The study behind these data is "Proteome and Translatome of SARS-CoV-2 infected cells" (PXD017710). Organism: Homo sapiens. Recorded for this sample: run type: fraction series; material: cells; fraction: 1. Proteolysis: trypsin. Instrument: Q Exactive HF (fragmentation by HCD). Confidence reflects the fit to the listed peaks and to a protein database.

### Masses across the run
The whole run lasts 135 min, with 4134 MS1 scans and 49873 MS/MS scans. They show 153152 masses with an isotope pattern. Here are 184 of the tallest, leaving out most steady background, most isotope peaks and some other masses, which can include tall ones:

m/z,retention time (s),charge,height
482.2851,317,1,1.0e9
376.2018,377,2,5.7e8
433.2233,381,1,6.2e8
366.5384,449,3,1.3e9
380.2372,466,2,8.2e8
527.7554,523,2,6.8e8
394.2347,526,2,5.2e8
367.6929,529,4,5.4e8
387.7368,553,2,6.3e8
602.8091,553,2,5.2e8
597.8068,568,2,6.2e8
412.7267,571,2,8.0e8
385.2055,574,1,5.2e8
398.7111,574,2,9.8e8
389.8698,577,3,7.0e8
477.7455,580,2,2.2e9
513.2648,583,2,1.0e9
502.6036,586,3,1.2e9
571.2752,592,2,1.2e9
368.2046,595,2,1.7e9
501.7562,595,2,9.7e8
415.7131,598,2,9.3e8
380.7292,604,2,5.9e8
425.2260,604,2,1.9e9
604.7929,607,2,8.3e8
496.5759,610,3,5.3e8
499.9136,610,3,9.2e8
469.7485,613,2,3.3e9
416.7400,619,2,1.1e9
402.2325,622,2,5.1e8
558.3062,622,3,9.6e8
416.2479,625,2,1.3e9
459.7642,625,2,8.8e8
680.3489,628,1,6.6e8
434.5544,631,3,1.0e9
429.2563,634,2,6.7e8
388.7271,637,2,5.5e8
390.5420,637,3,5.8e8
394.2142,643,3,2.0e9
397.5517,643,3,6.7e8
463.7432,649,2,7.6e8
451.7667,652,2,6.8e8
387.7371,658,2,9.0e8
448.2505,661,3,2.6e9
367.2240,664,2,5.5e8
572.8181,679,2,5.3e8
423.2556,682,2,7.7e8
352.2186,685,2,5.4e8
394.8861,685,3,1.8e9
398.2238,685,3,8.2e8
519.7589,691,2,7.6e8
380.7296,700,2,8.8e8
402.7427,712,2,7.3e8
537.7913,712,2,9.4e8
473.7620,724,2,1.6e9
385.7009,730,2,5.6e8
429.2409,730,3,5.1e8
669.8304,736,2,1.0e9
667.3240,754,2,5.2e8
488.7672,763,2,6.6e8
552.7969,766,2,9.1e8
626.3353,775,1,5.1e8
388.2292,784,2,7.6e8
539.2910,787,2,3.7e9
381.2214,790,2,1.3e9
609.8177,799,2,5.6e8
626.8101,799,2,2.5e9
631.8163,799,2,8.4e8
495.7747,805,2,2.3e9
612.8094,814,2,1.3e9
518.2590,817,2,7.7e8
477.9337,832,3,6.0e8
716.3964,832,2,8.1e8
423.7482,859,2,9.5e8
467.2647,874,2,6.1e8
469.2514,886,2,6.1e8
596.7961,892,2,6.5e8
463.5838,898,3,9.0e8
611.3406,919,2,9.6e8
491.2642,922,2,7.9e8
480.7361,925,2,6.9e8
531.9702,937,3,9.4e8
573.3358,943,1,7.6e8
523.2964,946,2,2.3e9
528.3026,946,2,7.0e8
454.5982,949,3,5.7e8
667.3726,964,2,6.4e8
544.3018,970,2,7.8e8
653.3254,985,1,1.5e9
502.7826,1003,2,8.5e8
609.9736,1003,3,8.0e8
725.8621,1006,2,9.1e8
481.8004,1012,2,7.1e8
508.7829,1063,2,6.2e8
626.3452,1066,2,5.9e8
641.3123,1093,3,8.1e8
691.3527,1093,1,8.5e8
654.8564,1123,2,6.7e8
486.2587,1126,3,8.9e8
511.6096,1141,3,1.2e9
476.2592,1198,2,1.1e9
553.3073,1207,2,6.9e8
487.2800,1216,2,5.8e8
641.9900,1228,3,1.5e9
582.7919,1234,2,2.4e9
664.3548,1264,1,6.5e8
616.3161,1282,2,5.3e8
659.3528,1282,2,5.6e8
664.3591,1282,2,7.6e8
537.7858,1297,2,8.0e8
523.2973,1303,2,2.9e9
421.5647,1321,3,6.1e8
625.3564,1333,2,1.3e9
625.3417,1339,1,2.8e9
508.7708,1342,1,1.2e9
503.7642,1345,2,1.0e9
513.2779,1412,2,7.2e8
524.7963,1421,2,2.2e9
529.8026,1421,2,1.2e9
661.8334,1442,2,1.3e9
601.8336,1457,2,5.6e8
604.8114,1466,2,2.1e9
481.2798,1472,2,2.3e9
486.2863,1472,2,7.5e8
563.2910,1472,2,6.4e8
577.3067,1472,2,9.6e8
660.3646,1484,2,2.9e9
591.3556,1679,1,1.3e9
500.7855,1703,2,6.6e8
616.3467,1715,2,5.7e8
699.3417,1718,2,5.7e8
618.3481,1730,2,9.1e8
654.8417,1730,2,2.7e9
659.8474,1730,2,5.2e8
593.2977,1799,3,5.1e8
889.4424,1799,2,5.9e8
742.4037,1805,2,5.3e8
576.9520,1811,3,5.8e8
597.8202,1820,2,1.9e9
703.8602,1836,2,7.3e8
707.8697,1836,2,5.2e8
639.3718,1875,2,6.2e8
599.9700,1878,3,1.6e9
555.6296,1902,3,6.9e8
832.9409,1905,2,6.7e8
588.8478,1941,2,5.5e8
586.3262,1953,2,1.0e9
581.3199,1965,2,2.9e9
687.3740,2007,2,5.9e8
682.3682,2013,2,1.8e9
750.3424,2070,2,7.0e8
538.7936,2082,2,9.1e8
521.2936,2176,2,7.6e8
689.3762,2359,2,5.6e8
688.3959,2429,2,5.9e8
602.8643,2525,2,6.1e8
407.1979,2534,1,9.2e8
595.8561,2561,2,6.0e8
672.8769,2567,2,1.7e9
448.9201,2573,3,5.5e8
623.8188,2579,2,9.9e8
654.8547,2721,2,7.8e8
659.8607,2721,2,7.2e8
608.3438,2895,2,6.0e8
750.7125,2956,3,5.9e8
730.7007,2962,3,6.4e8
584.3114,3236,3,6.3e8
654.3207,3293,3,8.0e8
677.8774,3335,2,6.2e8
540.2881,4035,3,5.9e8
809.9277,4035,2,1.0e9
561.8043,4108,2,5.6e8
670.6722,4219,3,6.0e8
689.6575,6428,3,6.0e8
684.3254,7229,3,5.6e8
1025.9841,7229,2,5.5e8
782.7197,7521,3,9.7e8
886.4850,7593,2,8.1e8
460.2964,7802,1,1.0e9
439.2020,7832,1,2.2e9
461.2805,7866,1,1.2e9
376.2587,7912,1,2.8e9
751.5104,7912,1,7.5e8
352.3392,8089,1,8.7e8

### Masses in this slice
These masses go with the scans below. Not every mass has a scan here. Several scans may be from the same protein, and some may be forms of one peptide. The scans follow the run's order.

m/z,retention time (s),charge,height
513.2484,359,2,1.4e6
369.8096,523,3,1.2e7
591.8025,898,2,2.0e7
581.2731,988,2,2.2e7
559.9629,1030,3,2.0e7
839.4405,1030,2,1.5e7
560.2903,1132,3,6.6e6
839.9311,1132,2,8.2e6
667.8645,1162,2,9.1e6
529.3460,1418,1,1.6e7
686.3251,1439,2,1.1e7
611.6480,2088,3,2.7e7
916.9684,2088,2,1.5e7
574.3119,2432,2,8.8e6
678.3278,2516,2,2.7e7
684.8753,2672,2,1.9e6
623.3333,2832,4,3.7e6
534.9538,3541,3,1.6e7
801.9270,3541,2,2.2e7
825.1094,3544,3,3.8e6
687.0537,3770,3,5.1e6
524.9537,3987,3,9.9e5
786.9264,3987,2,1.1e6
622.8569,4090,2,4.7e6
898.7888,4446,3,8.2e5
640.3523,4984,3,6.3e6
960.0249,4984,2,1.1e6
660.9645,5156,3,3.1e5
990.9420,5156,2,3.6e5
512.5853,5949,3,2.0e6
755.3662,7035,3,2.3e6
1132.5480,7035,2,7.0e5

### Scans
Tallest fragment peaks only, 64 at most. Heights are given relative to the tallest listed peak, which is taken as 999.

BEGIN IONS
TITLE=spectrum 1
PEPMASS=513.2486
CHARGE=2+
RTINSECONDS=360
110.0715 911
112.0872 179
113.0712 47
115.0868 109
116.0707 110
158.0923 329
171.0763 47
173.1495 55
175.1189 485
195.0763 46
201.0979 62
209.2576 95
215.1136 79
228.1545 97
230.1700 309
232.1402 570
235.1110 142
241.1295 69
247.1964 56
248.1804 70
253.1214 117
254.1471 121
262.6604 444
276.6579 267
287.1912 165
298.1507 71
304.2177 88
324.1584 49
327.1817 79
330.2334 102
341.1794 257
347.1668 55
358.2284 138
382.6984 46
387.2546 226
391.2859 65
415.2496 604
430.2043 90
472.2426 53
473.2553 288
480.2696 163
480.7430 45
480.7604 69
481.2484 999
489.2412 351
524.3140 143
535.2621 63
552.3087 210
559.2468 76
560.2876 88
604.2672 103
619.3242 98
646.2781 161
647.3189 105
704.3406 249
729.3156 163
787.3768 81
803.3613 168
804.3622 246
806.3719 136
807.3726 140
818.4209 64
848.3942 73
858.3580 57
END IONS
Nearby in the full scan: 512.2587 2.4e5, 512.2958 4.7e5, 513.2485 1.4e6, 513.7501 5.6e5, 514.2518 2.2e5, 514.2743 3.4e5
Possible identities:
* (+229.16)-QDSSGM(+15.99)R, probability 0.80
Protein: Pleckstrin homology domain-containing family A member 7 (PLEKHA7, Q6IQ23), if the peptide is right
Assigned peaks: 112.0872 (imm(R-NH3)), 158.0923 (y1-NH3+), 175.1189 (y1+), 230.1700 (tag ion), 330.2334 (a1+), 358.2284 (b1+), 473.2553 (b2+), 481.2484 (parent-CH4SO++), 489.2412 (y5-CH4SO+), 560.2876 (b3+), 604.2672 (y6-CH4SO+), 619.3242 (a4+), 647.3189 (b4+), 704.3406 (b5+), 787.3768 (b6-CH4SO+)

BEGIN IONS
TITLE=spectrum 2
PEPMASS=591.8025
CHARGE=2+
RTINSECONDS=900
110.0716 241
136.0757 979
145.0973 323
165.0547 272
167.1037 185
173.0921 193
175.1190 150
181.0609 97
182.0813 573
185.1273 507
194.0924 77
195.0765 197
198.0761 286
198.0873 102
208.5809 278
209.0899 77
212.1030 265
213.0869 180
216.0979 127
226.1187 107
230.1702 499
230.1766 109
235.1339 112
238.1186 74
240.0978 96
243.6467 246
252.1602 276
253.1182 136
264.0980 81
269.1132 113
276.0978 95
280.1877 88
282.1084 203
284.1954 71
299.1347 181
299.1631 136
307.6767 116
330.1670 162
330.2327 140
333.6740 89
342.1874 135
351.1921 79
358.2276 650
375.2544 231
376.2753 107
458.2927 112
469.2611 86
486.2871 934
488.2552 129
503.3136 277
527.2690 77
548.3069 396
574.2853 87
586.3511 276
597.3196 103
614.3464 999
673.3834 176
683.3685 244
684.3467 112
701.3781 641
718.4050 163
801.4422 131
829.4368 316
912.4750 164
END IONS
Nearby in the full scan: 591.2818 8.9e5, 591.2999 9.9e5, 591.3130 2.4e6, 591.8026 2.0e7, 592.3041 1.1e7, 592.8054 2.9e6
Possible identities:
* (+229.16)-QQQSQTAY, probability 0.99
Protein: Eukaryotic translation initiation factor 3 subunit C-like protein (EIF3CL, B5ME19) (or a close relative)
Assigned peaks: 136.0757 (imm(Y)), 145.0973 (internal TA-CO), 173.0921 (internal TA), 182.0813 (y1+), 198.0873 (internal QS-H2O), 216.0979 (internal QS), 230.1702 (tag ion), 253.1182 (y2+), 330.2327 (a1+), 358.2276 (b1+), 458.2927 (a2+), 469.2611 (b2-NH3+), 486.2871 (b2+), 586.3511 (a3+), 597.3196 (b3-NH3+), 614.3464 (b3+), 673.3834 (a4+), 683.3685 (b4-H2O+), 684.3467 (b4-NH3+), 701.3781 (b4+), 801.4422 (a5+), 829.4368 (b5+), 912.4750 (b6-H2O+)

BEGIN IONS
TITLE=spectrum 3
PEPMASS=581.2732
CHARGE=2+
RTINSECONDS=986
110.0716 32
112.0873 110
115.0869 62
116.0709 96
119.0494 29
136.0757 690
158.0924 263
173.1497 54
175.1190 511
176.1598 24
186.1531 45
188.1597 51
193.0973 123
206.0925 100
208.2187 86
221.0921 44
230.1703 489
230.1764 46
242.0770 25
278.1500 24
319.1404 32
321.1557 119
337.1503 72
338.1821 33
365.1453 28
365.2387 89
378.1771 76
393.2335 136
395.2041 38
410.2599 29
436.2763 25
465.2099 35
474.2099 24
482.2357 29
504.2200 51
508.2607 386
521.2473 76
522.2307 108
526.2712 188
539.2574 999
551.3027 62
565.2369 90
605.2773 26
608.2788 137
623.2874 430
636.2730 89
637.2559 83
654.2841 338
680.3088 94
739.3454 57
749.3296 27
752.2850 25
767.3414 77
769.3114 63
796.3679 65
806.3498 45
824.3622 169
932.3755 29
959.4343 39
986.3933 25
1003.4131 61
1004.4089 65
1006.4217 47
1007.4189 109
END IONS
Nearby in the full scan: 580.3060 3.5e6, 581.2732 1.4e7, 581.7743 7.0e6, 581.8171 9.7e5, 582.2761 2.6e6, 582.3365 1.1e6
Possible identities:
* (+229.16)-YDN(+0.98)GSGYR, probability 0.99
Protein: ATP-dependent RNA helicase A (DHX9, Q08211)
Assigned peaks: 112.0873 (imm(R-NH3)), 136.0757 (imm(Y)), 158.0924 (y1-NH3+), 175.1190 (y1+), 193.0973 (internal GY-CO), 221.0921 (internal GY), 230.1703 (tag ion), 321.1557 (y2-NH3+), 338.1821 (y2+), 365.1453 (internal GSGY), 365.2387 (a1+), 378.1771 (y3-NH3+), 393.2335 (b1+), 395.2041 (y3+), 465.2099 (y4-NH3+), 482.2357 (y4+), 508.2607 (b2+), 521.2473 (y5-H2O+), 522.2307 (y5-NH3+), 539.2574 (y5+), 605.2773 (b3-H2O+), 623.2874 (b3+), 636.2730 (y6-H2O+), 637.2559 (y6-NH3+), 654.2841 (y6+), 680.3088 (b4+), 739.3454 (a5+), 749.3296 (b5-H2O+), 752.2850 (y7-NH3+), 767.3414 (b5+), 769.3114 (y7+), 796.3679 (a6+), 806.3498 (b6-H2O+), 824.3622 (b6+)

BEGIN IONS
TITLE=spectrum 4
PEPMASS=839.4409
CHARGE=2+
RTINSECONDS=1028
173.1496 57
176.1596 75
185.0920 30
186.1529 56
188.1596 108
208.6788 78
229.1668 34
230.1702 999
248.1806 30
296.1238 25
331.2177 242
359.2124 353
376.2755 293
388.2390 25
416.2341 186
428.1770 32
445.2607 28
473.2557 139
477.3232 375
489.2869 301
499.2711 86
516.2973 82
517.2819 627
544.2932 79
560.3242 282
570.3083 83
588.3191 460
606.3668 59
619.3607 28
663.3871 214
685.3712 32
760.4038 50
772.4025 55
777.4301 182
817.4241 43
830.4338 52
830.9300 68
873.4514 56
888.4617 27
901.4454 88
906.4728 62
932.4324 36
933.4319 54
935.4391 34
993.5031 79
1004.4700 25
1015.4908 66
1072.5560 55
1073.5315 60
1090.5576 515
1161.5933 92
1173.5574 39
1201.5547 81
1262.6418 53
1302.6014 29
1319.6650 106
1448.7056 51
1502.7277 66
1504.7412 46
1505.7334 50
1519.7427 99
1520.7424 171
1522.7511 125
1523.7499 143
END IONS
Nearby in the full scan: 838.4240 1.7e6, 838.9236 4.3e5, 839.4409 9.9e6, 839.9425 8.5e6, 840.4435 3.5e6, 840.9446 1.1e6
Possible identities:
* (+229.16)-EGTAPSENGETK(+229.16), probability 0.99
Protein: High mobility group nucleosome-binding domain-containing protein 3 (HMGN3, Q15651)
Assigned peaks: 185.0920 (internal PS), 230.1702 (tag ion), 331.2177 (a1+), 359.2124 (b1+), 376.2755 (y1+), 388.2390 (a2+), 416.2341 (b2+), 428.1770 (internal PSEN), 477.3232 (y2+), 489.2869 (a3+), 499.2711 (b3-H2O+), 517.2819 (b3+), 560.3242 (a4+), 570.3083 (b4-H2O+), 588.3191 (b4+), 606.3668 (y3+), 663.3871 (y4+), 685.3712 (b5+), 760.4038 (y5-NH3+), 772.4025 (b6+), 777.4301 (y5+), 830.4338 (parent-H2O++), 830.9300 (parent-NH3++), 873.4514 (a7+), 888.4617 (y6-H2O+), 901.4454 (b7+), 906.4728 (y6+), 993.5031 (y7+), 1015.4908 (b8+), 1072.5560 (y8-H2O+), 1073.5315 (y8-NH3+), 1090.5576 (y8+), 1161.5933 (y9+), 1173.5574 (a10+), 1201.5547 (b10+), 1262.6418 (y10+), 1302.6014 (b11+), 1319.6650 (y11+)

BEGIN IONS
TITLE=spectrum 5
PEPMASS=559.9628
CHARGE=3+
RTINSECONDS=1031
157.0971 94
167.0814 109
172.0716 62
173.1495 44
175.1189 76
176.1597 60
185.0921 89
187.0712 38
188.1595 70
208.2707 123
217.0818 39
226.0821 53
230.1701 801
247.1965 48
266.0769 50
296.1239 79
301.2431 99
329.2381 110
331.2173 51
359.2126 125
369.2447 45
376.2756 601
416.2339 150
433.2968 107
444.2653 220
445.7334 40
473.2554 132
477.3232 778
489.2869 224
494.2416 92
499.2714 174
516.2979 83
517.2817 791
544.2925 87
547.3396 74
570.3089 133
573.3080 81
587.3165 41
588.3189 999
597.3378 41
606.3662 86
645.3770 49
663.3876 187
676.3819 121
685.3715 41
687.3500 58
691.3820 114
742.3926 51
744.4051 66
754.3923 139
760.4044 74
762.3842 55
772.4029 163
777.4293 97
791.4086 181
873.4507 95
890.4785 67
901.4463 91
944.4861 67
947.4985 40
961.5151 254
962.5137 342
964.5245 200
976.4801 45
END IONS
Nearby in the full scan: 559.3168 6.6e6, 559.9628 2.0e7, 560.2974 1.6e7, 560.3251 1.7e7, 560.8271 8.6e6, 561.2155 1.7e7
The same neutral mass as scan 4, at another charge and at about the same time. Recurring here: that scan's b5+, b6+, b7+, y1+, y2+, y3+, y4+ and y5+.
Possible identities:
* (+229.16)-EGTAPSENGETK(+229.16), probability 0.99
Protein: High mobility group nucleosome-binding domain-containing protein 3 (HMGN3, Q15651)
Assigned peaks: 157.0971 (internal PS-CO), 167.0814 (internal PS-H2O), 172.0716 (internal NG), 185.0921 (internal PS), 187.0712 (internal GE), 217.0818 (internal SE), 230.1701 (tag ion), 331.2173 (a1+), 359.2126 (b1+), 376.2756 (y1+), 416.2339 (b2+), 477.3232 (y2+), 489.2869 (a3+), 499.2714 (b3-H2O+), 517.2817 (b3+), 570.3089 (b4-H2O+), 588.3189 (b4+), 606.3662 (y3+), 645.3770 (y4-H2O+), 663.3876 (y4+), 685.3715 (b5+), 744.4051 (a6+), 754.3923 (b6-H2O+), 760.4044 (y5-NH3+), 772.4029 (b6+), 777.4293 (y5+), 873.4507 (a7+), 901.4463 (b7+), 976.4801 (y7-NH3+)

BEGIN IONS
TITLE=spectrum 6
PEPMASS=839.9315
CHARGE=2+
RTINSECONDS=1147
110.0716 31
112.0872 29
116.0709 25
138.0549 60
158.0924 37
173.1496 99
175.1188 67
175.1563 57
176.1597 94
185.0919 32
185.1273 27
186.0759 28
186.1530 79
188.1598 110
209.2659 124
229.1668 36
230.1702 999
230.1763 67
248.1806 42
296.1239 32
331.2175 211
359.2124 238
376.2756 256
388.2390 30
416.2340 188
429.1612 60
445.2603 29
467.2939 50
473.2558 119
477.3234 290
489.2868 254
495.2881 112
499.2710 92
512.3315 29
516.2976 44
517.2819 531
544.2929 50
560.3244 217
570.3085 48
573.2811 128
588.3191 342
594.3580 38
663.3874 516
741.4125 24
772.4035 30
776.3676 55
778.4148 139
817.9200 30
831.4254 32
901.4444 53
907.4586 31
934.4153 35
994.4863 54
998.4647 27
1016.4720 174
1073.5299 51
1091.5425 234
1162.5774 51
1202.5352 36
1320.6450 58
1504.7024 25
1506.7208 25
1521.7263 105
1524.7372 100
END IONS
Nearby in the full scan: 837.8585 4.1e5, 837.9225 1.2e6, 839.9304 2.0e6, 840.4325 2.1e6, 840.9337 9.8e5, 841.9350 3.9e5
Compared with scan 4, the neutral mass is about 0.98 Da heavier. Recurring here: scan 4's b2+, b3+, b4+, b6+, b7+, y1+, y2+ and y4+. Shifted by that mass: that scan's b8+ to 1016.4720, b10+ to 1202.5352, y5+ to 778.4148, y6+ to 907.4586, y7+ to 994.4863.
Possible identities:
* (+229.16)-EGTAPSEN(+0.98)GETK(+229.16), probability 0.99
Protein: High mobility group nucleosome-binding domain-containing protein 3 (HMGN3, Q15651)
Assigned peaks: 185.0919 (internal PS), 230.1702 (tag ion), 331.2175 (a1+), 359.2124 (b1+), 376.2756 (y1+), 388.2390 (a2+), 416.2340 (b2+), 429.1612 (internal PSEN(+0.98)), 477.3234 (y2+), 489.2868 (a3+), 499.2710 (b3-H2O+), 517.2819 (b3+), 560.3244 (a4+), 570.3085 (b4-H2O+), 573.2811 (y9-NH3++), 588.3191 (b4+), 663.3874 (y4+), 772.4035 (b6+), 778.4148 (y5+), 901.4444 (b7+), 907.4586 (y6+), 994.4863 (y7+), 998.4647 (b8-H2O+), 1016.4720 (b8+), 1073.5299 (y8-H2O+), 1091.5425 (y8+), 1162.5774 (y9+), 1202.5352 (b10+), 1320.6450 (y11+)

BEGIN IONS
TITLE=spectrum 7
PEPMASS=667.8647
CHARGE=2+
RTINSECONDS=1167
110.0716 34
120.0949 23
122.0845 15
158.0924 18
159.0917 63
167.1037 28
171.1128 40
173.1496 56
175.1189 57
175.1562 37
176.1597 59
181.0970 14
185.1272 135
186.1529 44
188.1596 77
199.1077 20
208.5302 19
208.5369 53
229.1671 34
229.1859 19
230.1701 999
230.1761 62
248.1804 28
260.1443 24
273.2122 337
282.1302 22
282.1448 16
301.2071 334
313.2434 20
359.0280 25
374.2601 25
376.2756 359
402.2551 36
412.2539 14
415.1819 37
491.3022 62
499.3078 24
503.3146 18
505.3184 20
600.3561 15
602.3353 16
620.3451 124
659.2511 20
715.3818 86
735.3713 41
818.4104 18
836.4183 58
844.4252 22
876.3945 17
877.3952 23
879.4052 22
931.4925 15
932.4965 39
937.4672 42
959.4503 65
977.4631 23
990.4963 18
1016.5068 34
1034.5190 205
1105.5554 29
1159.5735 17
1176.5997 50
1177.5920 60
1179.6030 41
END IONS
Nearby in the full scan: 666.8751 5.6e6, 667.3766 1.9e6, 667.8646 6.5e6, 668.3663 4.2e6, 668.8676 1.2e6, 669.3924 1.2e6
Possible identities:
* (+229.16)-APTTDEDK(+229.16), probability 0.99
Protein: Eukaryotic translation initiation factor 3 subunit C-like protein (EIF3CL, B5ME19) (or a close relative)
Assigned peaks: 171.1128 (internal PT-CO), 181.0970 (internal PT-H2O), 199.1077 (internal PT), 230.1701 (tag ion), 273.2122 (a1+), 301.2071 (b1+), 376.2756 (y1+), 415.1819 (internal PTTD), 491.3022 (y2+), 499.3078 (b3+), 600.3561 (b4+), 602.3353 (y3-H2O+), 620.3451 (y3+), 659.2511 (internal PTTDED), 715.3818 (b5+), 735.3713 (y4+), 818.4104 (y5-H2O+), 836.4183 (y5+), 844.4252 (b6+), 937.4672 (y6+), 959.4503 (b7+), 1016.5068 (y7-H2O+), 1034.5190 (y7+)

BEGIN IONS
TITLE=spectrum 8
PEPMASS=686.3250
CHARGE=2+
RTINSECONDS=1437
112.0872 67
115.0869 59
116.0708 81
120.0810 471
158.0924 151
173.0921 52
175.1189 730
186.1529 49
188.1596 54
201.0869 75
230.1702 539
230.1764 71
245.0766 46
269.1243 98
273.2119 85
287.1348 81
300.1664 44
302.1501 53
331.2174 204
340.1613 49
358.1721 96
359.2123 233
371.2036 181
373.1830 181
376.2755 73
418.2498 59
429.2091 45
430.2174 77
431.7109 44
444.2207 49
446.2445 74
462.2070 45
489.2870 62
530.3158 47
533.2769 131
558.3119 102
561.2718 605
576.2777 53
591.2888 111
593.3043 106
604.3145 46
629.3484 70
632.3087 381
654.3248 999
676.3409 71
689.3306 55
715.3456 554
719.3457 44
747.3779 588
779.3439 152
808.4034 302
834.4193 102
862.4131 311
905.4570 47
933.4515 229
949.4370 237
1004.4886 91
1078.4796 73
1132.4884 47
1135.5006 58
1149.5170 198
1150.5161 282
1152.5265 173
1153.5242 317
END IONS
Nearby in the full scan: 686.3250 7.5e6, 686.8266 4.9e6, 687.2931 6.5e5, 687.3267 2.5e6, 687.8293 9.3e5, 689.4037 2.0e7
Possible identities:
* (+229.16)-ESDAM(+15.99)FAAER, probability 0.99
Protein: Hepatocyte growth factor-regulated tyrosine kinase substrate (HGS, O14964)
Assigned peaks: 112.0872 (imm(R-NH3)), 120.0810 (imm(F)), 158.0924 (y1-NH3+), 175.1189 (y1+), 230.1702 (tag ion), 287.1348 (y2-NH3+), 331.2174 (a1+), 358.1721 (y3-NH3+), 359.2123 (b1+), 418.2498 (a2+), 429.2091 (y4-NH3+), 446.2445 (b2+), 533.2769 (a3+), 561.2718 (b3+), 576.2777 (y5-NH3+), 593.3043 (y5+), 604.3145 (a4+), 632.3087 (b4+), 654.3248 (parent-CH4SO++), 676.3409 (y6-CH4SO+), 715.3456 (b5-CH4SO+), 747.3779 (y7-CH4SO+), 779.3439 (b5+), 862.4131 (b6-CH4SO+), 933.4515 (b7-CH4SO+), 949.4370 (y9-CH4SO+), 1004.4886 (b8-CH4SO+)

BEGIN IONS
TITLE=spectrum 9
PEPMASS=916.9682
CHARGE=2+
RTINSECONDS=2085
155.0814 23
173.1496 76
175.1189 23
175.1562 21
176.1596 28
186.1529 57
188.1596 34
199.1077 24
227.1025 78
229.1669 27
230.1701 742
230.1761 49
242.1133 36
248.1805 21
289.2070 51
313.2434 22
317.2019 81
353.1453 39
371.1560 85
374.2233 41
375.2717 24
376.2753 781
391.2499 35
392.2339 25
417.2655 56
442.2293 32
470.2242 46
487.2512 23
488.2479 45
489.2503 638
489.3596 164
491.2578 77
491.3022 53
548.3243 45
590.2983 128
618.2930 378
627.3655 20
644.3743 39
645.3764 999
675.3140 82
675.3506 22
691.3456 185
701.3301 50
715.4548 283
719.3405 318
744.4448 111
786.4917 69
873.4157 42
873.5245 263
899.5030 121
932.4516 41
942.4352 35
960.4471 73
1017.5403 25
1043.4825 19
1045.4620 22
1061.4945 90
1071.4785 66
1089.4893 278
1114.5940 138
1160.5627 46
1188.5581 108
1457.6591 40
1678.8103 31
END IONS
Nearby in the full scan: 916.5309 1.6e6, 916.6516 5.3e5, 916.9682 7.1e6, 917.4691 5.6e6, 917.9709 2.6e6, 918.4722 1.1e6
Possible identities:
* (+229.16)-SGDETPGSEVPGDK(+229.16), probability 0.99
Protein: Heterogeneous nuclear ribonucleoprotein U-like protein 2 (HNRNPUL2, Q1KMD3)
Assigned peaks: 155.0814 (internal PG), 199.1077 (internal TP), 230.1701 (tag ion), 242.1133 (internal PGS), 289.2070 (a1+), 317.2019 (b1+), 371.1560 (internal PGSE), 374.2233 (b2+), 376.2753 (y1+), 470.2242 (internal PGSEV), 489.2503 (b3+), 491.3022 (y2+), 548.3243 (y3+), 590.2983 (a4+), 618.2930 (b4+), 627.3655 (y4-H2O+), 645.3764 (y4+), 691.3456 (a5+), 701.3301 (b5-H2O+), 719.3405 (b5+), 744.4448 (y5+), 873.4157 (b7+), 932.4516 (a8+), 942.4352 (b8-H2O+), 960.4471 (b8+), 1017.5403 (y8+), 1061.4945 (a9+), 1071.4785 (b9-H2O+), 1089.4893 (b9+), 1114.5940 (y9+), 1160.5627 (a10+), 1188.5581 (b10+), 1457.6591 (b13+)

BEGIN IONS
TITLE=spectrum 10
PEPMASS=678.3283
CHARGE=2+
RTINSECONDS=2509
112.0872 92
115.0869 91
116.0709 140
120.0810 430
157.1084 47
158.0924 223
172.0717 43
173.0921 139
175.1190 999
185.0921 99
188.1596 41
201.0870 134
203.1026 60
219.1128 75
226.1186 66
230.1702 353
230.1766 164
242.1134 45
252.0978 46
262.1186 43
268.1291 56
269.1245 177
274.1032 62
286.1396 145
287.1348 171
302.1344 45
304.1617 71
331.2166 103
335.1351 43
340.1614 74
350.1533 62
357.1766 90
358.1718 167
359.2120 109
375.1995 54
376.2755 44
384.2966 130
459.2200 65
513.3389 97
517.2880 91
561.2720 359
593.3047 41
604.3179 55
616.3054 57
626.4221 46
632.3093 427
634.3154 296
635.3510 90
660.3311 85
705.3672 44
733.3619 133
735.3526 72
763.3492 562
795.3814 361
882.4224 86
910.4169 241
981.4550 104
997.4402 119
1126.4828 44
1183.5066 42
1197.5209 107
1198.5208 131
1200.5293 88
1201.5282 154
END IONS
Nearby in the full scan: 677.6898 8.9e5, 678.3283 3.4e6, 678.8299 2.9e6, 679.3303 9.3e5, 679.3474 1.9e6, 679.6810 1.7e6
Relative to scan 8, the neutral mass is about 15.99 Da lighter. The peaks in common include that scan's b1+, b3+, b4+, y1+ and y5+. Shifted by that mass: scan 8's b5+ to 763.3492.
Possible identities:
* (+229.16)-ESDAMFAAER, probability 0.99
Protein: Hepatocyte growth factor-regulated tyrosine kinase substrate (HGS, O14964)
Assigned peaks: 112.0872 (imm(R-NH3)), 120.0810 (imm(F)), 157.1084 (y1-H2O+), 158.0924 (y1-NH3+), 173.0921 (internal AE-CO), 175.1190 (y1+), 201.0870 (internal AE), 219.1128 (internal FA), 230.1702 (tag ion), 274.1032 (internal SDA), 287.1348 (y2-NH3+), 304.1617 (y2+), 331.2166 (a1+), 350.1533 (internal AMF), 358.1718 (y3-NH3+), 359.2120 (b1+), 375.1995 (y3+), 561.2720 (b3+), 593.3047 (y5+), 604.3179 (a4+), 632.3093 (b4+), 735.3526 (a5+), 763.3492 (b5+), 795.3814 (y7+), 882.4224 (a6+), 910.4169 (b6+), 981.4550 (b7+), 997.4402 (y9+)

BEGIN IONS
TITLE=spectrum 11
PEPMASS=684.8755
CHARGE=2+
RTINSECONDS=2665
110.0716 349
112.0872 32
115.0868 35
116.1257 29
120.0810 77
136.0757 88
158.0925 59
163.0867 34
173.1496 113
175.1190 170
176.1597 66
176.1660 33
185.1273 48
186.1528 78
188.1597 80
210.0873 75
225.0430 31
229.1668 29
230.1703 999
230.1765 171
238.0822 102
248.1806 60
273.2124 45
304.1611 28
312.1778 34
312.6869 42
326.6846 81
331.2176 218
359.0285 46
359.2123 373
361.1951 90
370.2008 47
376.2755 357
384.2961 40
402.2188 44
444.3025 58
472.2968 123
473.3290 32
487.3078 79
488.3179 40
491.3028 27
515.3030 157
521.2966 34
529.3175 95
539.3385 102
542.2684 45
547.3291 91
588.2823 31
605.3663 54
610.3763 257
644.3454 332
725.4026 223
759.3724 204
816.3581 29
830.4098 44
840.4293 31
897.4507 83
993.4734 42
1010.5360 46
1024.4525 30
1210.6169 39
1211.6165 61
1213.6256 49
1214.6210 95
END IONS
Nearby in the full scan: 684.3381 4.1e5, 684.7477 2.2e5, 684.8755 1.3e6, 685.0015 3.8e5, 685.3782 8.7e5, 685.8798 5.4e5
Possible identities:
* (+229.16)-ELGN(+0.98)DAYK(+229.16), probability 0.99
Protein: Stress-induced-phosphoprotein 1 (STIP1, P31948)
Assigned peaks: 136.0757 (imm(Y)), 230.1703 (tag ion), 331.2176 (a1+), 359.2123 (b1+), 376.2755 (y1+), 444.3025 (a2+), 472.2968 (b2+), 529.3175 (b3+), 539.3385 (y2+), 610.3763 (y3+), 644.3454 (b4+), 725.4026 (y4+), 759.3724 (b5+), 830.4098 (b6+), 840.4293 (y5+), 897.4507 (y6+), 993.4734 (b7+), 1010.5360 (y7+)

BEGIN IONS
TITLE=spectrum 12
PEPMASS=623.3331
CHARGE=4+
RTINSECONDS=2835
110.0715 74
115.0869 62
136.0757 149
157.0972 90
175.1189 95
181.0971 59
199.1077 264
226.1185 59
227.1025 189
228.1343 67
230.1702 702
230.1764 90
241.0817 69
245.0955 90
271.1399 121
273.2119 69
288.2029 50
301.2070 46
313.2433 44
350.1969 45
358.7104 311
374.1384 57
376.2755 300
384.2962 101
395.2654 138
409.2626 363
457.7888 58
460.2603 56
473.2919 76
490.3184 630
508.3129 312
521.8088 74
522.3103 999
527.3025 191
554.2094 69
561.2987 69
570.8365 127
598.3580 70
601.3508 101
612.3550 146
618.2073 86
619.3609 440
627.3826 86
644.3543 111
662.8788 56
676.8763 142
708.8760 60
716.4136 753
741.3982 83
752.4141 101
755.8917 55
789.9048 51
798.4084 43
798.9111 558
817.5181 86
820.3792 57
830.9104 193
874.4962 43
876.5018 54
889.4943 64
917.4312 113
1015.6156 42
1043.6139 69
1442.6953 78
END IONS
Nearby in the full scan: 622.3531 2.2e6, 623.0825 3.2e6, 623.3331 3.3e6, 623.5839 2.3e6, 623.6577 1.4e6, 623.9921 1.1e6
Possible identities:
* (+229.16)-ETK(+229.16)PEPM(+15.99)EEDLPENK(+229.16) isolated at M+1, probability 0.99
Protein: Stress-induced-phosphoprotein 1 (STIP1, P31948)
Assigned peaks: 199.1077 (internal PE-CO), 227.1025 (internal PE), 230.1702 (tag ion), 245.0955 (internal PM(+15.99)), 350.1969 (y4-NH3++), 358.7104 (y4++), 374.1384 (internal EPM(+15.99)), 376.2755 (y1+), 409.2626 (b3++), 457.7888 (b4++), 460.2603 (b2+), 473.2919 (y2-NH3+), 490.3184 (y2+), 522.3103 (b5++), 570.8365 (b6++), 601.3508 (y3-H2O+), 618.2073 (internal PM(+15.99)EED), 619.3609 (y3+), 644.3543 (b7++), 708.8760 (b8++), 716.4136 (y4+), 817.5181 (b3+), 830.9104 (b10++), 1015.6156 (a5+), 1043.6139 (b5+)

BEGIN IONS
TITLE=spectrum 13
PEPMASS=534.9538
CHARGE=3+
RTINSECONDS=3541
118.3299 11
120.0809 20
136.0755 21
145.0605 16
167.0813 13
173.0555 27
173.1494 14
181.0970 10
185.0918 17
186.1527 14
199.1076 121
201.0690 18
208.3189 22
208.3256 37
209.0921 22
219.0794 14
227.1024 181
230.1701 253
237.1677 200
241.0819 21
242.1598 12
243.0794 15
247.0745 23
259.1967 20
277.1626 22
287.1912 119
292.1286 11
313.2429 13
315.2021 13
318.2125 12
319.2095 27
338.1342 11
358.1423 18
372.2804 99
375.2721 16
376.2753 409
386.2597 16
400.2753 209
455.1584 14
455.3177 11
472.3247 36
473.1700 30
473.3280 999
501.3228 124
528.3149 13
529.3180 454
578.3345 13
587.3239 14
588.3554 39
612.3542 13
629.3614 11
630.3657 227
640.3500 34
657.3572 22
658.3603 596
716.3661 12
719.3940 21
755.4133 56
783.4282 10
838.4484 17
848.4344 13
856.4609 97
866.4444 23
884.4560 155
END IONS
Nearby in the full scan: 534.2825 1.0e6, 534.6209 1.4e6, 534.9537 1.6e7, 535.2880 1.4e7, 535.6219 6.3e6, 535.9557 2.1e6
Possible identities:
* (+229.16)-GLEEPEMDPK(+229.16), probability 0.99
Protein: Heterogeneous nuclear ribonucleoprotein U-like protein 2 (HNRNPUL2, Q1KMD3)
Assigned peaks: 199.1076 (internal EP-CO), 209.0921 (internal EP-H2O), 219.0794 (internal MD-CO), 227.1024 (internal EP), 230.1701 (tag ion), 237.1677 (y2++), 247.0745 (internal MD), 259.1967 (a1+), 287.1912 (b1+), 358.1423 (internal PEM), 372.2804 (a2+), 376.2753 (y1+), 400.2753 (b2+), 455.3177 (y2-H2O+), 473.1700 (internal PEMD), 473.3280 (y2+), 501.3228 (a3+), 529.3180 (b3+), 588.3554 (y3+), 630.3657 (a4+), 640.3500 (b4-H2O+), 658.3603 (b4+), 719.3940 (y4+), 755.4133 (b5+), 848.4344 (y5+), 856.4609 (a6+), 866.4444 (b6-H2O+), 884.4560 (b6+)

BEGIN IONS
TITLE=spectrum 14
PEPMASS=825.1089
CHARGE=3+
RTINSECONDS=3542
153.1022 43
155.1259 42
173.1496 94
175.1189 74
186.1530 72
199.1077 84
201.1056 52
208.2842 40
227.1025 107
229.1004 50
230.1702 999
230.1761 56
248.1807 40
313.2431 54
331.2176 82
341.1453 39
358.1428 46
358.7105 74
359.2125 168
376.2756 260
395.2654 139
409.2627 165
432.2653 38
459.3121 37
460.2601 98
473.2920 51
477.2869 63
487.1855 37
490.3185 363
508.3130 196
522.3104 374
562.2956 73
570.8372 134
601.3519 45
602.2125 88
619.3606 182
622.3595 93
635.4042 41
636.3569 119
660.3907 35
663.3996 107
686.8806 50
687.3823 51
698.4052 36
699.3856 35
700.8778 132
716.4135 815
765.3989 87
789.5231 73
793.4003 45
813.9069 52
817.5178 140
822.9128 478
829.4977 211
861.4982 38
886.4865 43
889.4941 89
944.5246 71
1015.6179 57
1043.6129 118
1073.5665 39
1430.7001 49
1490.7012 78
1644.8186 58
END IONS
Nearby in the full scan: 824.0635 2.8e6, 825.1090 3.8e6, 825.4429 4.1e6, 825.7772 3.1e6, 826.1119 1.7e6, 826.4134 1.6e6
Possible identities:
* (+229.16)-ETK(+229.16)PEPMEEDLPENK(+229.16), probability 0.99
Protein: Stress-induced-phosphoprotein 1 (STIP1, P31948)
Assigned peaks: 199.1077 (internal PE-CO), 201.1056 (internal PM-CO), 227.1025 (internal PE), 229.1004 (internal PM), 230.1702 (tag ion), 331.2176 (a1+), 341.1453 (internal PEN), 358.1428 (internal EPM), 358.7105 (y4++), 359.2125 (b1+), 376.2756 (y1+), 409.2627 (b3++), 432.2653 (a2+), 459.3121 (internal TK(+229.16)), 460.2601 (b2+), 473.2920 (y2-NH3+), 487.1855 (internal EPME), 490.3185 (y2+), 522.3104 (b5++), 570.8372 (b6++), 601.3519 (y3-H2O+), 602.2125 (internal PMEED), 619.3606 (y3+), 636.3569 (b7++), 698.4052 (y4-H2O+), 699.3856 (y4-NH3+), 700.8778 (b8++), 716.4135 (y4+), 765.3989 (b9++), 789.5231 (a3+), 813.9069 (b10-H2O++), 817.5178 (b3+), 822.9128 (b10++), 829.4977 (y5+), 944.5246 (y6+), 1015.6179 (a5+), 1043.6129 (b5+), 1073.5665 (y7+), 1430.7001 (y10+), 1644.8186 (b10+)

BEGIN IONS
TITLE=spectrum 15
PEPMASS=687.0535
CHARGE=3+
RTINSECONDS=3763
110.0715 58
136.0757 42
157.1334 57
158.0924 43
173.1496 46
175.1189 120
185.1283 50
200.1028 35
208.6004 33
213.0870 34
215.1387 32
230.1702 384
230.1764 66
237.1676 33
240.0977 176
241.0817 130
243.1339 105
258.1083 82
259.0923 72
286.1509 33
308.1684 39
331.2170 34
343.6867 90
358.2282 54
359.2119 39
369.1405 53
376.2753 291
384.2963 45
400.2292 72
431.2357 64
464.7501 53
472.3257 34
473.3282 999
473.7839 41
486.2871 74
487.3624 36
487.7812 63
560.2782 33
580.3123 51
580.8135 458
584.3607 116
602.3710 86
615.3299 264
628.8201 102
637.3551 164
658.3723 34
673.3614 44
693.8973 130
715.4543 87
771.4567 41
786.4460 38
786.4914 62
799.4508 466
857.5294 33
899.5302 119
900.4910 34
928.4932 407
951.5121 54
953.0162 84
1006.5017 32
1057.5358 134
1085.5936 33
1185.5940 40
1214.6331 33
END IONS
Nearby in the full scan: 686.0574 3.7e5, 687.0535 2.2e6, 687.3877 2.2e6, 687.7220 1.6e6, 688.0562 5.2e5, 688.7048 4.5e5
Possible identities:
* (+229.16)-EK(+229.16)EEADLLLEQQR, probability 0.99
Protein: Kinesin-like protein KIF1B (KIF1B, O60333) (or a close relative)
Assigned peaks: 158.0924 (y1-NH3+), 175.1189 (y1+), 230.1702 (tag ion), 286.1509 (y2-NH3+), 331.2170 (a1+), 359.2119 (b1+), 431.2357 (y3+), 487.7812 (b4++), 560.2782 (y4+), 580.8135 (b6++), 637.3551 (b7++), 673.3614 (y5+), 693.8973 (b8++), 786.4460 (y6+), 899.5302 (y7+), 1085.5936 (y9+), 1214.6331 (y10+)

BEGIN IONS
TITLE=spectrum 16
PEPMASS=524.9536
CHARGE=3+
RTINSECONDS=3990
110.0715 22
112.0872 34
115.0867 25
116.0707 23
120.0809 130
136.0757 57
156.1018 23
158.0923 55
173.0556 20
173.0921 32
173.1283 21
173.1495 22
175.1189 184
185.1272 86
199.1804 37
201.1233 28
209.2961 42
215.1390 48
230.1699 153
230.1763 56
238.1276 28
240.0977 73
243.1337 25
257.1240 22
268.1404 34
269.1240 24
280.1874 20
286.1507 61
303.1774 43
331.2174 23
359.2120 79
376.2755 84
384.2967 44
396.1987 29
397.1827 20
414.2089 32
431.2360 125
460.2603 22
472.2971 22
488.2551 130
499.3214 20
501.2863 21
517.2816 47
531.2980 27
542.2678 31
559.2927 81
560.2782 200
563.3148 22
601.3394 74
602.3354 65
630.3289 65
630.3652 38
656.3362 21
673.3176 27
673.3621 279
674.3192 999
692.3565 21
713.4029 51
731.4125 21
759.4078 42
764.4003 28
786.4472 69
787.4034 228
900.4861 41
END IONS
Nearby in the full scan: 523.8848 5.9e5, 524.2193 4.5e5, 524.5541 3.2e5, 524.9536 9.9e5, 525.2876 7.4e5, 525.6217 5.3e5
Against scan 15, this peptide measures about 486.30 Da lighter. Recurring here: scan 15's b1+, y1+, y3+, y4+, y5+ and y6+.
Possible identities:
* (+229.16)-EEADLLLEQQR, probability 0.99
Protein: Kinesin-like protein KIF1B (KIF1B, O60333) (or a close relative)
Assigned peaks: 112.0872 (imm(R-NH3)), 158.0923 (y1-NH3+), 175.1189 (y1+), 215.1390 (internal LE-CO), 230.1699 (tag ion), 243.1337 (internal LE), 257.1240 (internal QQ), 286.1507 (y2-NH3+), 303.1774 (y2+), 331.2174 (a1+), 359.2120 (b1+), 414.2089 (y3-NH3+), 431.2360 (y3+), 460.2603 (a2+), 488.2551 (b2+), 531.2980 (a3+), 542.2678 (y4-H2O+), 559.2927 (b3+), 560.2782 (y4+), 656.3362 (y5-NH3+), 673.3621 (y5+), 674.3192 (b4+), 759.4078 (a5+), 786.4472 (y6+), 787.4034 (b5+), 900.4861 (b6+)

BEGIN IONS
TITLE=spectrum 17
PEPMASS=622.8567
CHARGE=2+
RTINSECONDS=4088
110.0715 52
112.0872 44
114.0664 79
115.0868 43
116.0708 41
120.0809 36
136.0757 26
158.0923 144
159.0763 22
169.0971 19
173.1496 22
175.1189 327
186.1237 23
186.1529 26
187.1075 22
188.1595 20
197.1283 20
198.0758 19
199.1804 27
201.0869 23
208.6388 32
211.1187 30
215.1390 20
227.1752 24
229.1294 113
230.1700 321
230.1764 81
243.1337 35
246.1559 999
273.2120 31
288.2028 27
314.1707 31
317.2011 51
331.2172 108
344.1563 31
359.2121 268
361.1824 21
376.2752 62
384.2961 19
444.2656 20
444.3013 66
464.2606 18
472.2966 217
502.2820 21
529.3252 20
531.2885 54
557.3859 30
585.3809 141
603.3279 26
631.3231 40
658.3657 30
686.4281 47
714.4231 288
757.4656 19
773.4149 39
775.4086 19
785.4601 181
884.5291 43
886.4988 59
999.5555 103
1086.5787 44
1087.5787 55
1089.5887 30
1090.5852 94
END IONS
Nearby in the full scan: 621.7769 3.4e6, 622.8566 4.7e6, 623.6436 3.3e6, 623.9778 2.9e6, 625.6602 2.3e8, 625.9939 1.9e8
Possible identities:
* (+229.16)-ELLEAVDAR, probability 0.99
Protein: Protein PML (PML, P29590)
Assigned peaks: 112.0872 (imm(R-NH3)), 158.0923 (y1-NH3+), 175.1189 (y1+), 199.1804 (internal LL-CO), 201.0869 (internal EA), 215.1390 (internal LE-CO), 227.1752 (internal LL), 229.1294 (y2-NH3+), 230.1700 (tag ion), 243.1337 (internal LE), 246.1559 (y2+), 314.1707 (internal LEA), 331.2172 (a1+), 344.1563 (y3-NH3+), 359.2121 (b1+), 361.1824 (y3+), 444.3013 (a2+), 472.2966 (b2+), 531.2885 (y5+), 557.3859 (a3+), 585.3809 (b3+), 686.4281 (a4+), 714.4231 (b4+), 757.4656 (a5+), 773.4149 (y7+), 785.4601 (b5+), 884.5291 (b6+), 886.4988 (y8+), 999.5555 (b7+)

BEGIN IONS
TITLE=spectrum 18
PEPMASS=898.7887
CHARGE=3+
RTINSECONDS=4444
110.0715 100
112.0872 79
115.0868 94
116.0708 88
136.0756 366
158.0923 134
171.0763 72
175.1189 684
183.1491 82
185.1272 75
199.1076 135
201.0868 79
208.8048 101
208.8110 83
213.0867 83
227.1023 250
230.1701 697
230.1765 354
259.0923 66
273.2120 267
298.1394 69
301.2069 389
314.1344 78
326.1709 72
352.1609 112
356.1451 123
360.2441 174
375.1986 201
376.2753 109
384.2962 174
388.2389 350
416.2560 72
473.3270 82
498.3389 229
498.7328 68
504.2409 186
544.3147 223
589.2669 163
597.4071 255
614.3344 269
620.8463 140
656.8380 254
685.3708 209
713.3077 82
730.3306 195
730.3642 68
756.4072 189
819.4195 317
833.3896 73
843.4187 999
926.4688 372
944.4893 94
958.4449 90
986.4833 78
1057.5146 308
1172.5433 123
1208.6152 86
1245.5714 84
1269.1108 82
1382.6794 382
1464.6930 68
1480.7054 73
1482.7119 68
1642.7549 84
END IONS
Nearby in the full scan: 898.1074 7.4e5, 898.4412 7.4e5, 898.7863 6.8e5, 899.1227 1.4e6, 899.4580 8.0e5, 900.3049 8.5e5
Possible identities:
* (+229.16)-ASPEAASTPRDPIDVDLPEEAER, probability 0.99
Protein: Protein PML (PML, P29590)
Assigned peaks: 112.0872 (imm(R-NH3)), 158.0923 (y1-NH3+), 175.1189 (y1+), 199.1076 (internal TP), 201.0868 (internal EA), 213.0867 (internal DP), 227.1023 (internal PE), 230.1701 (tag ion), 259.0923 (internal EE), 273.2120 (a1+), 298.1394 (internal PEA), 301.2069 (b1+), 314.1344 (internal SPE), 326.1709 (internal DPI), 356.1451 (internal PEE), 360.2441 (a2+), 375.1986 (y3+), 388.2389 (b2+), 504.2409 (y4+), 614.3344 (b4+), 656.8380 (b11++), 685.3708 (b5+), 713.3077 (y6-NH3+), 730.3306 (y6+), 756.4072 (b6+), 819.4195 (b14++), 843.4187 (y7+), 926.4688 (b16++), 944.4893 (b8+), 958.4449 (y8+), 1057.5146 (y9+), 1172.5433 (y10+), 1382.6794 (y12+)

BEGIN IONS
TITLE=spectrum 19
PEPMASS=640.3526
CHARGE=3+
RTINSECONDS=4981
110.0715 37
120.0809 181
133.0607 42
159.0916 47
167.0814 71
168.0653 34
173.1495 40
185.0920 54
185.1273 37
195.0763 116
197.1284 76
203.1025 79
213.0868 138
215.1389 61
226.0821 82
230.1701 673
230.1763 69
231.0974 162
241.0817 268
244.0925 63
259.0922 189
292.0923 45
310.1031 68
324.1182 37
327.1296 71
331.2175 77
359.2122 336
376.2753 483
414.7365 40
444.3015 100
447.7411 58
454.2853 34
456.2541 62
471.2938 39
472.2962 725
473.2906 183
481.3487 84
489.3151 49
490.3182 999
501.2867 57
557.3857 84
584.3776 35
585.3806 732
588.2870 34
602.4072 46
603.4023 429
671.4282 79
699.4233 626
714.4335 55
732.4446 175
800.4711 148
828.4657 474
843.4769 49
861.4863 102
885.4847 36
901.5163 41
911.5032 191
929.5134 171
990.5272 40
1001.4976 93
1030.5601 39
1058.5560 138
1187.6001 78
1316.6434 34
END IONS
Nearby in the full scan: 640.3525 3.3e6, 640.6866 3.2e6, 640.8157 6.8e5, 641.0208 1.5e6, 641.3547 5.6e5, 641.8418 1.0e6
Possible identities:
* (+229.16)-ELLNETEEEINK(+229.16), probability 0.99
Protein: Kinetochore protein NDC80 homolog (NDC80, O14777)
Assigned peaks: 203.1025 (internal ET-CO), 213.0868 (internal ET-H2O), 226.0821 (internal NE-H2O), 230.1701 (tag ion), 231.0974 (internal ET), 241.0817 (internal EE-H2O), 244.0925 (internal NE), 259.0922 (internal EE), 331.2175 (a1+), 359.2122 (b1+), 376.2753 (y1+), 444.3015 (a2+), 454.2853 (b2-H2O+), 472.2962 (b2+), 473.2906 (y2-NH3+), 490.3182 (y2+), 557.3857 (a3+), 585.3806 (b3+), 603.4023 (y3+), 671.4282 (a4+), 699.4233 (b4+), 714.4335 (y4-H2O+), 732.4446 (y4+), 800.4711 (a5+), 828.4657 (b5+), 843.4769 (y5-H2O+), 861.4863 (y5+), 901.5163 (a6+), 911.5032 (b6-H2O+), 929.5134 (b6+), 990.5272 (y6+), 1030.5601 (a7+), 1058.5560 (b7+), 1187.6001 (b8+), 1316.6434 (b9+)

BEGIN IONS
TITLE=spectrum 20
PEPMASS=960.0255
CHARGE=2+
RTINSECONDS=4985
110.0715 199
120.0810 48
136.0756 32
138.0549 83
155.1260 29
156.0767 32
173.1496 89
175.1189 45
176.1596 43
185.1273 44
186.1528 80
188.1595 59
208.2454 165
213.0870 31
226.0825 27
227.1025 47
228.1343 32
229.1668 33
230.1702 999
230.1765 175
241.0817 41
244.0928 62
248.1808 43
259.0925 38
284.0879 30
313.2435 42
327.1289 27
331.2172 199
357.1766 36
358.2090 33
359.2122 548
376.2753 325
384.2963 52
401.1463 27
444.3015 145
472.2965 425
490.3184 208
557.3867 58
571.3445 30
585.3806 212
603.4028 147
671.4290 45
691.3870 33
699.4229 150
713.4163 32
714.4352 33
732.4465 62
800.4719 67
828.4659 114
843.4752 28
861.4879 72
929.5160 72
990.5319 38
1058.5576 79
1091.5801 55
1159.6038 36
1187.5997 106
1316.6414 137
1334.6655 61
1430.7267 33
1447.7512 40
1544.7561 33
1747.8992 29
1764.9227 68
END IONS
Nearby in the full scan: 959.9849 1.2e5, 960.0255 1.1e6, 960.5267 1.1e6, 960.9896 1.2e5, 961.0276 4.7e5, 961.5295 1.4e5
Same neutral mass as scan 19, in a different charge state and at about the same time. Recurring here: that scan's b8+, b9+, y1+, y2+, y3+, y4+, y5+ and y6+.
Possible identities:
* (+229.16)-ELLNETEEEINK(+229.16), probability 0.99
Protein: Kinetochore protein NDC80 homolog (NDC80, O14777)
Assigned peaks: 226.0825 (internal NE-H2O), 228.1343 (internal LN), 230.1702 (tag ion), 241.0817 (internal EE-H2O), 244.0928 (internal NE), 259.0925 (internal EE), 331.2172 (a1+), 357.1766 (internal LNE), 359.2122 (b1+), 376.2753 (y1+), 444.3015 (a2+), 472.2965 (b2+), 490.3184 (y2+), 557.3867 (a3+), 585.3806 (b3+), 603.4028 (y3+), 671.4290 (a4+), 699.4229 (b4+), 714.4352 (y4-H2O+), 732.4465 (y4+), 800.4719 (a5+), 828.4659 (b5+), 843.4752 (y5-H2O+), 861.4879 (y5+), 929.5160 (b6+), 990.5319 (y6+), 1058.5576 (b7+), 1091.5801 (y7+), 1159.6038 (a8+), 1187.5997 (b8+), 1316.6414 (b9+), 1334.6655 (y9+), 1430.7267 (y10-NH3+), 1447.7512 (y10+)

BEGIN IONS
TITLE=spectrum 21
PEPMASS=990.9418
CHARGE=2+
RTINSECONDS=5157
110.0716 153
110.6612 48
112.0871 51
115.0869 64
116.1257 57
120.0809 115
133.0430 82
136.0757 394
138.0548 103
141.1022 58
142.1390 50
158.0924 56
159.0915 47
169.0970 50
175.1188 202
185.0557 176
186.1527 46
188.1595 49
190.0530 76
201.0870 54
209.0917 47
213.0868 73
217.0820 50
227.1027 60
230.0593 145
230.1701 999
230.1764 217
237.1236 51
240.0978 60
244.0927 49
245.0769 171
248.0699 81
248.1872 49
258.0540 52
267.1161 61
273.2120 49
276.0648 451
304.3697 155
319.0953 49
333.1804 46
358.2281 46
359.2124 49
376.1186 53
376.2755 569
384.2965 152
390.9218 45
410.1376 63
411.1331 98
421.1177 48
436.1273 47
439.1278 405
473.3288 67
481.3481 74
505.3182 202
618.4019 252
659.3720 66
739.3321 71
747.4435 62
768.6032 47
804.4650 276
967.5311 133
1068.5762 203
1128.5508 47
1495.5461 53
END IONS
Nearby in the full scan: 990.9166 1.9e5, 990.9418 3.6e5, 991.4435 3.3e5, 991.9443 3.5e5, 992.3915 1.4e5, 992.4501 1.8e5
Possible identities:
* C(+57.02)DYMDEVTYGELEK(+229.16), probability 0.99
Protein: Heterogeneous nuclear ribonucleoprotein U-like protein 2 (HNRNPUL2, Q1KMD3)
Assigned peaks: 133.0430 (a1+), 136.0757 (imm(Y)), 217.0820 (internal DE-CO), 230.1701 (tag ion), 245.0769 (internal DE), 248.0699 (a2+), 258.0540 (b2-H2O+), 276.0648 (b2+), 376.1186 (internal MDE), 376.2755 (y1+), 410.1376 (internal DYM), 411.1331 (a3+), 421.1177 (b3-H2O+), 439.1278 (b3+), 505.3182 (y2+), 618.4019 (y3+), 747.4435 (y4+), 804.4650 (y5+), 967.5311 (y6+), 1068.5762 (y7+)

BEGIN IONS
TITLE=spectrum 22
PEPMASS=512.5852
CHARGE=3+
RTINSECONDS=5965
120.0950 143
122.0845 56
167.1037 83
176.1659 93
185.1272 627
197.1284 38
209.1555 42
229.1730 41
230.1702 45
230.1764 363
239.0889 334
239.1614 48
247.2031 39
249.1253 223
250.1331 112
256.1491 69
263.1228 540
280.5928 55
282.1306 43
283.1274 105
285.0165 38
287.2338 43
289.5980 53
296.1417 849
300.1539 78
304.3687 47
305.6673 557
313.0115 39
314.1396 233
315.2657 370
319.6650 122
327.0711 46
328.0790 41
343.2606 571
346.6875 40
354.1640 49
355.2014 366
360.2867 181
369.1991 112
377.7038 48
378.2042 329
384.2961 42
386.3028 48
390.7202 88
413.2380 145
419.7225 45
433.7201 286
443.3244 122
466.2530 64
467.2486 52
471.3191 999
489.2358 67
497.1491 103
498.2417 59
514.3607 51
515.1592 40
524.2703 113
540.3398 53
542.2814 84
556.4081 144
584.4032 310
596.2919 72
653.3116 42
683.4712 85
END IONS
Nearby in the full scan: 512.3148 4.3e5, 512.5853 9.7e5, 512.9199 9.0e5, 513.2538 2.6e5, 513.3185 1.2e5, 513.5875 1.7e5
Possible identities: no peptide assigned

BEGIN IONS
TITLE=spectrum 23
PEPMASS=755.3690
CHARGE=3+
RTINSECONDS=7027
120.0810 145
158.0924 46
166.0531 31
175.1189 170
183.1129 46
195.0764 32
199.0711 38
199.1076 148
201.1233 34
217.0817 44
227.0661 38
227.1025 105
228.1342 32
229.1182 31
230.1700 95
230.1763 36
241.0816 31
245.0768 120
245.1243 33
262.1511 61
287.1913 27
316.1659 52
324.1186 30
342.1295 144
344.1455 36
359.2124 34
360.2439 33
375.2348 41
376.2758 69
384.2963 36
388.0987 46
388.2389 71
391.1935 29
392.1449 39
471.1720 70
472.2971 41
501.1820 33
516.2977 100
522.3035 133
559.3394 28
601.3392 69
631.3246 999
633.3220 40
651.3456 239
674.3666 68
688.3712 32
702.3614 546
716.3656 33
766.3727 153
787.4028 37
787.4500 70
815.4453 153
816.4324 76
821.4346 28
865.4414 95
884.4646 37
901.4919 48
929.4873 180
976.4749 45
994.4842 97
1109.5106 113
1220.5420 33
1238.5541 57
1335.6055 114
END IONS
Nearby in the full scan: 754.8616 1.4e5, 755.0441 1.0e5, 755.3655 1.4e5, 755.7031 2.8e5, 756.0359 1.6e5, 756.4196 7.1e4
Possible identities:
* (+229.16)-GTQDALNPEDEVDEFLSR, probability 0.99
Protein: Adenylate cyclase type 6 (ADCY6, O43306)
Assigned peaks: 120.0810 (imm(F)), 158.0924 (y1-NH3+), 175.1189 (y1+), 183.1129 (internal LS-H2O), 199.1076 (internal PE-CO), 201.1233 (internal LS), 217.0817 (internal ED-CO), 227.0661 (internal ED-H2O), 227.1025 (internal PE), 228.1342 (internal LN), 229.1182 (internal EV), 230.1700 (tag ion), 245.0768 (internal ED), 245.1243 (y2-NH3+), 262.1511 (y2+), 287.1913 (b1+), 324.1186 (internal PED-H2O), 342.1295 (internal PED), 344.1455 (internal DEV), 360.2439 (a2+), 375.2348 (y3+), 388.2389 (b2+), 392.1449 (internal DEF), 471.1720 (internal PEDE), 516.2977 (b3+), 522.3035 (y4+), 631.3246 (b4+), 651.3456 (y5+), 674.3666 (a5+), 702.3614 (b5+), 766.3727 (y6+), 787.4500 (a6+), 815.4453 (b6+), 865.4414 (y7+), 901.4919 (a7+), 929.4873 (b7+), 976.4749 (y8-H2O+), 994.4842 (y8+), 1109.5106 (y9+), 1220.5420 (y10-H2O+), 1238.5541 (y10+), 1335.6055 (y11+)

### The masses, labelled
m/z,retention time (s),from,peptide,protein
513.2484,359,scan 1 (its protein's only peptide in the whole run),(+229.16)-QDSSGM(+15.99)R (uncertain),"PLEKHA7, if the peptide is right (rests on one peptide)"
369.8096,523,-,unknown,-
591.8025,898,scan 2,(+229.16)-QQQSQTAY,EIF3CL (or a close relative)
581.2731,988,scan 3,(+229.16)-YDN(+0.98)GSGYR,DHX9
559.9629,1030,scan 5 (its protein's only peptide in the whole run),(+229.16)-EGTAPSENGETK(+229.16),HMGN3 (rests on one peptide)
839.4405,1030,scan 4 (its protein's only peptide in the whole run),(+229.16)-EGTAPSENGETK(+229.16),HMGN3 (rests on one peptide)
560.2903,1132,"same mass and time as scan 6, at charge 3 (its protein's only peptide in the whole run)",(+229.16)-EGTAPSEN(+0.98)GETK(+229.16),HMGN3 (rests on one peptide)
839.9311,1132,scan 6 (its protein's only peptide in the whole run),(+229.16)-EGTAPSEN(+0.98)GETK(+229.16),HMGN3 (rests on one peptide)
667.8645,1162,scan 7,(+229.16)-APTTDEDK(+229.16),EIF3CL (or a close relative)
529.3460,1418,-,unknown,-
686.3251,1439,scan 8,(+229.16)-ESDAM(+15.99)FAAER,HGS
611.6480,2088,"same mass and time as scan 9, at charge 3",(+229.16)-SGDETPGSEVPGDK(+229.16),HNRNPUL2
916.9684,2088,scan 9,(+229.16)-SGDETPGSEVPGDK(+229.16),HNRNPUL2
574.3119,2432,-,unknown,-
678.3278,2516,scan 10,(+229.16)-ESDAMFAAER,HGS
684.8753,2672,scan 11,(+229.16)-ELGN(+0.98)DAYK(+229.16),STIP1
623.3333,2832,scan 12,(+229.16)-ETK(+229.16)PEPM(+15.99)EEDLPENK(+229.16) isolated at M+1,STIP1
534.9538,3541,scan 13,(+229.16)-GLEEPEMDPK(+229.16),HNRNPUL2
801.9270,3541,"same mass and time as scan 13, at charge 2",(+229.16)-GLEEPEMDPK(+229.16),HNRNPUL2
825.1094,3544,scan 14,(+229.16)-ETK(+229.16)PEPMEEDLPENK(+229.16),STIP1
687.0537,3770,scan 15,(+229.16)-EK(+229.16)EEADLLLEQQR,KIF1B (or a close relative)
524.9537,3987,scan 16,(+229.16)-EEADLLLEQQR,KIF1B (or a close relative)
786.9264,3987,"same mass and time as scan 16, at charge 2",(+229.16)-EEADLLLEQQR,KIF1B (or a close relative)
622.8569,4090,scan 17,(+229.16)-ELLEAVDAR,PML
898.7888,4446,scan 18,(+229.16)-ASPEAASTPRDPIDVDLPEEAER,PML
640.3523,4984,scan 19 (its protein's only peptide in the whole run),(+229.16)-ELLNETEEEINK(+229.16),NDC80 (rests on one peptide)
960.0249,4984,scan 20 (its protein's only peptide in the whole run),(+229.16)-ELLNETEEEINK(+229.16),NDC80 (rests on one peptide)
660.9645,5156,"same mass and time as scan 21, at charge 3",C(+57.02)DYMDEVTYGELEK(+229.16),HNRNPUL2
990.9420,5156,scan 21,C(+57.02)DYMDEVTYGELEK(+229.16),HNRNPUL2
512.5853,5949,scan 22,unknown,-
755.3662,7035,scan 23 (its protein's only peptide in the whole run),(+229.16)-GTQDALNPEDEVDEFLSR,ADCY6 (rests on one peptide)
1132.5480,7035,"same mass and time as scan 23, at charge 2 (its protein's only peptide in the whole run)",(+229.16)-GTQDALNPEDEVDEFLSR,ADCY6 (rests on one peptide)

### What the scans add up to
- Scans 2 and 7: 2 peptides of Eukaryotic translation initiation factor 3 subunit C-like protein (EIF3CL, B5ME19). These scans cover residues 260-267 and 907-914 of its 914 residues. Each could also come from a close relative.
- Scans 9, 13 and 21: 3 peptides of Heterogeneous nuclear ribonucleoprotein U-like protein 2 (HNRNPUL2, Q1KMD3). These scans cover residues 161-174, 497-506 and 602-615 of its 747 residues.
- Scans 11, 12 and 14: 2 peptides of Stress-induced-phosphoprotein 1 (STIP1, P31948). These scans cover residues 208-222 and 230-237 of its 543 residues.
- Scans 15 and 16: 2 peptides of Kinesin-like protein KIF1B (KIF1B, O60333). These scans cover residues 692-704 of its 1816 residues. Each could also come from a close relative.
- Scans 17 and 18: 2 peptides of Protein PML (PML, P29590). These scans cover residues 296-304 and 402-424 of its 882 residues.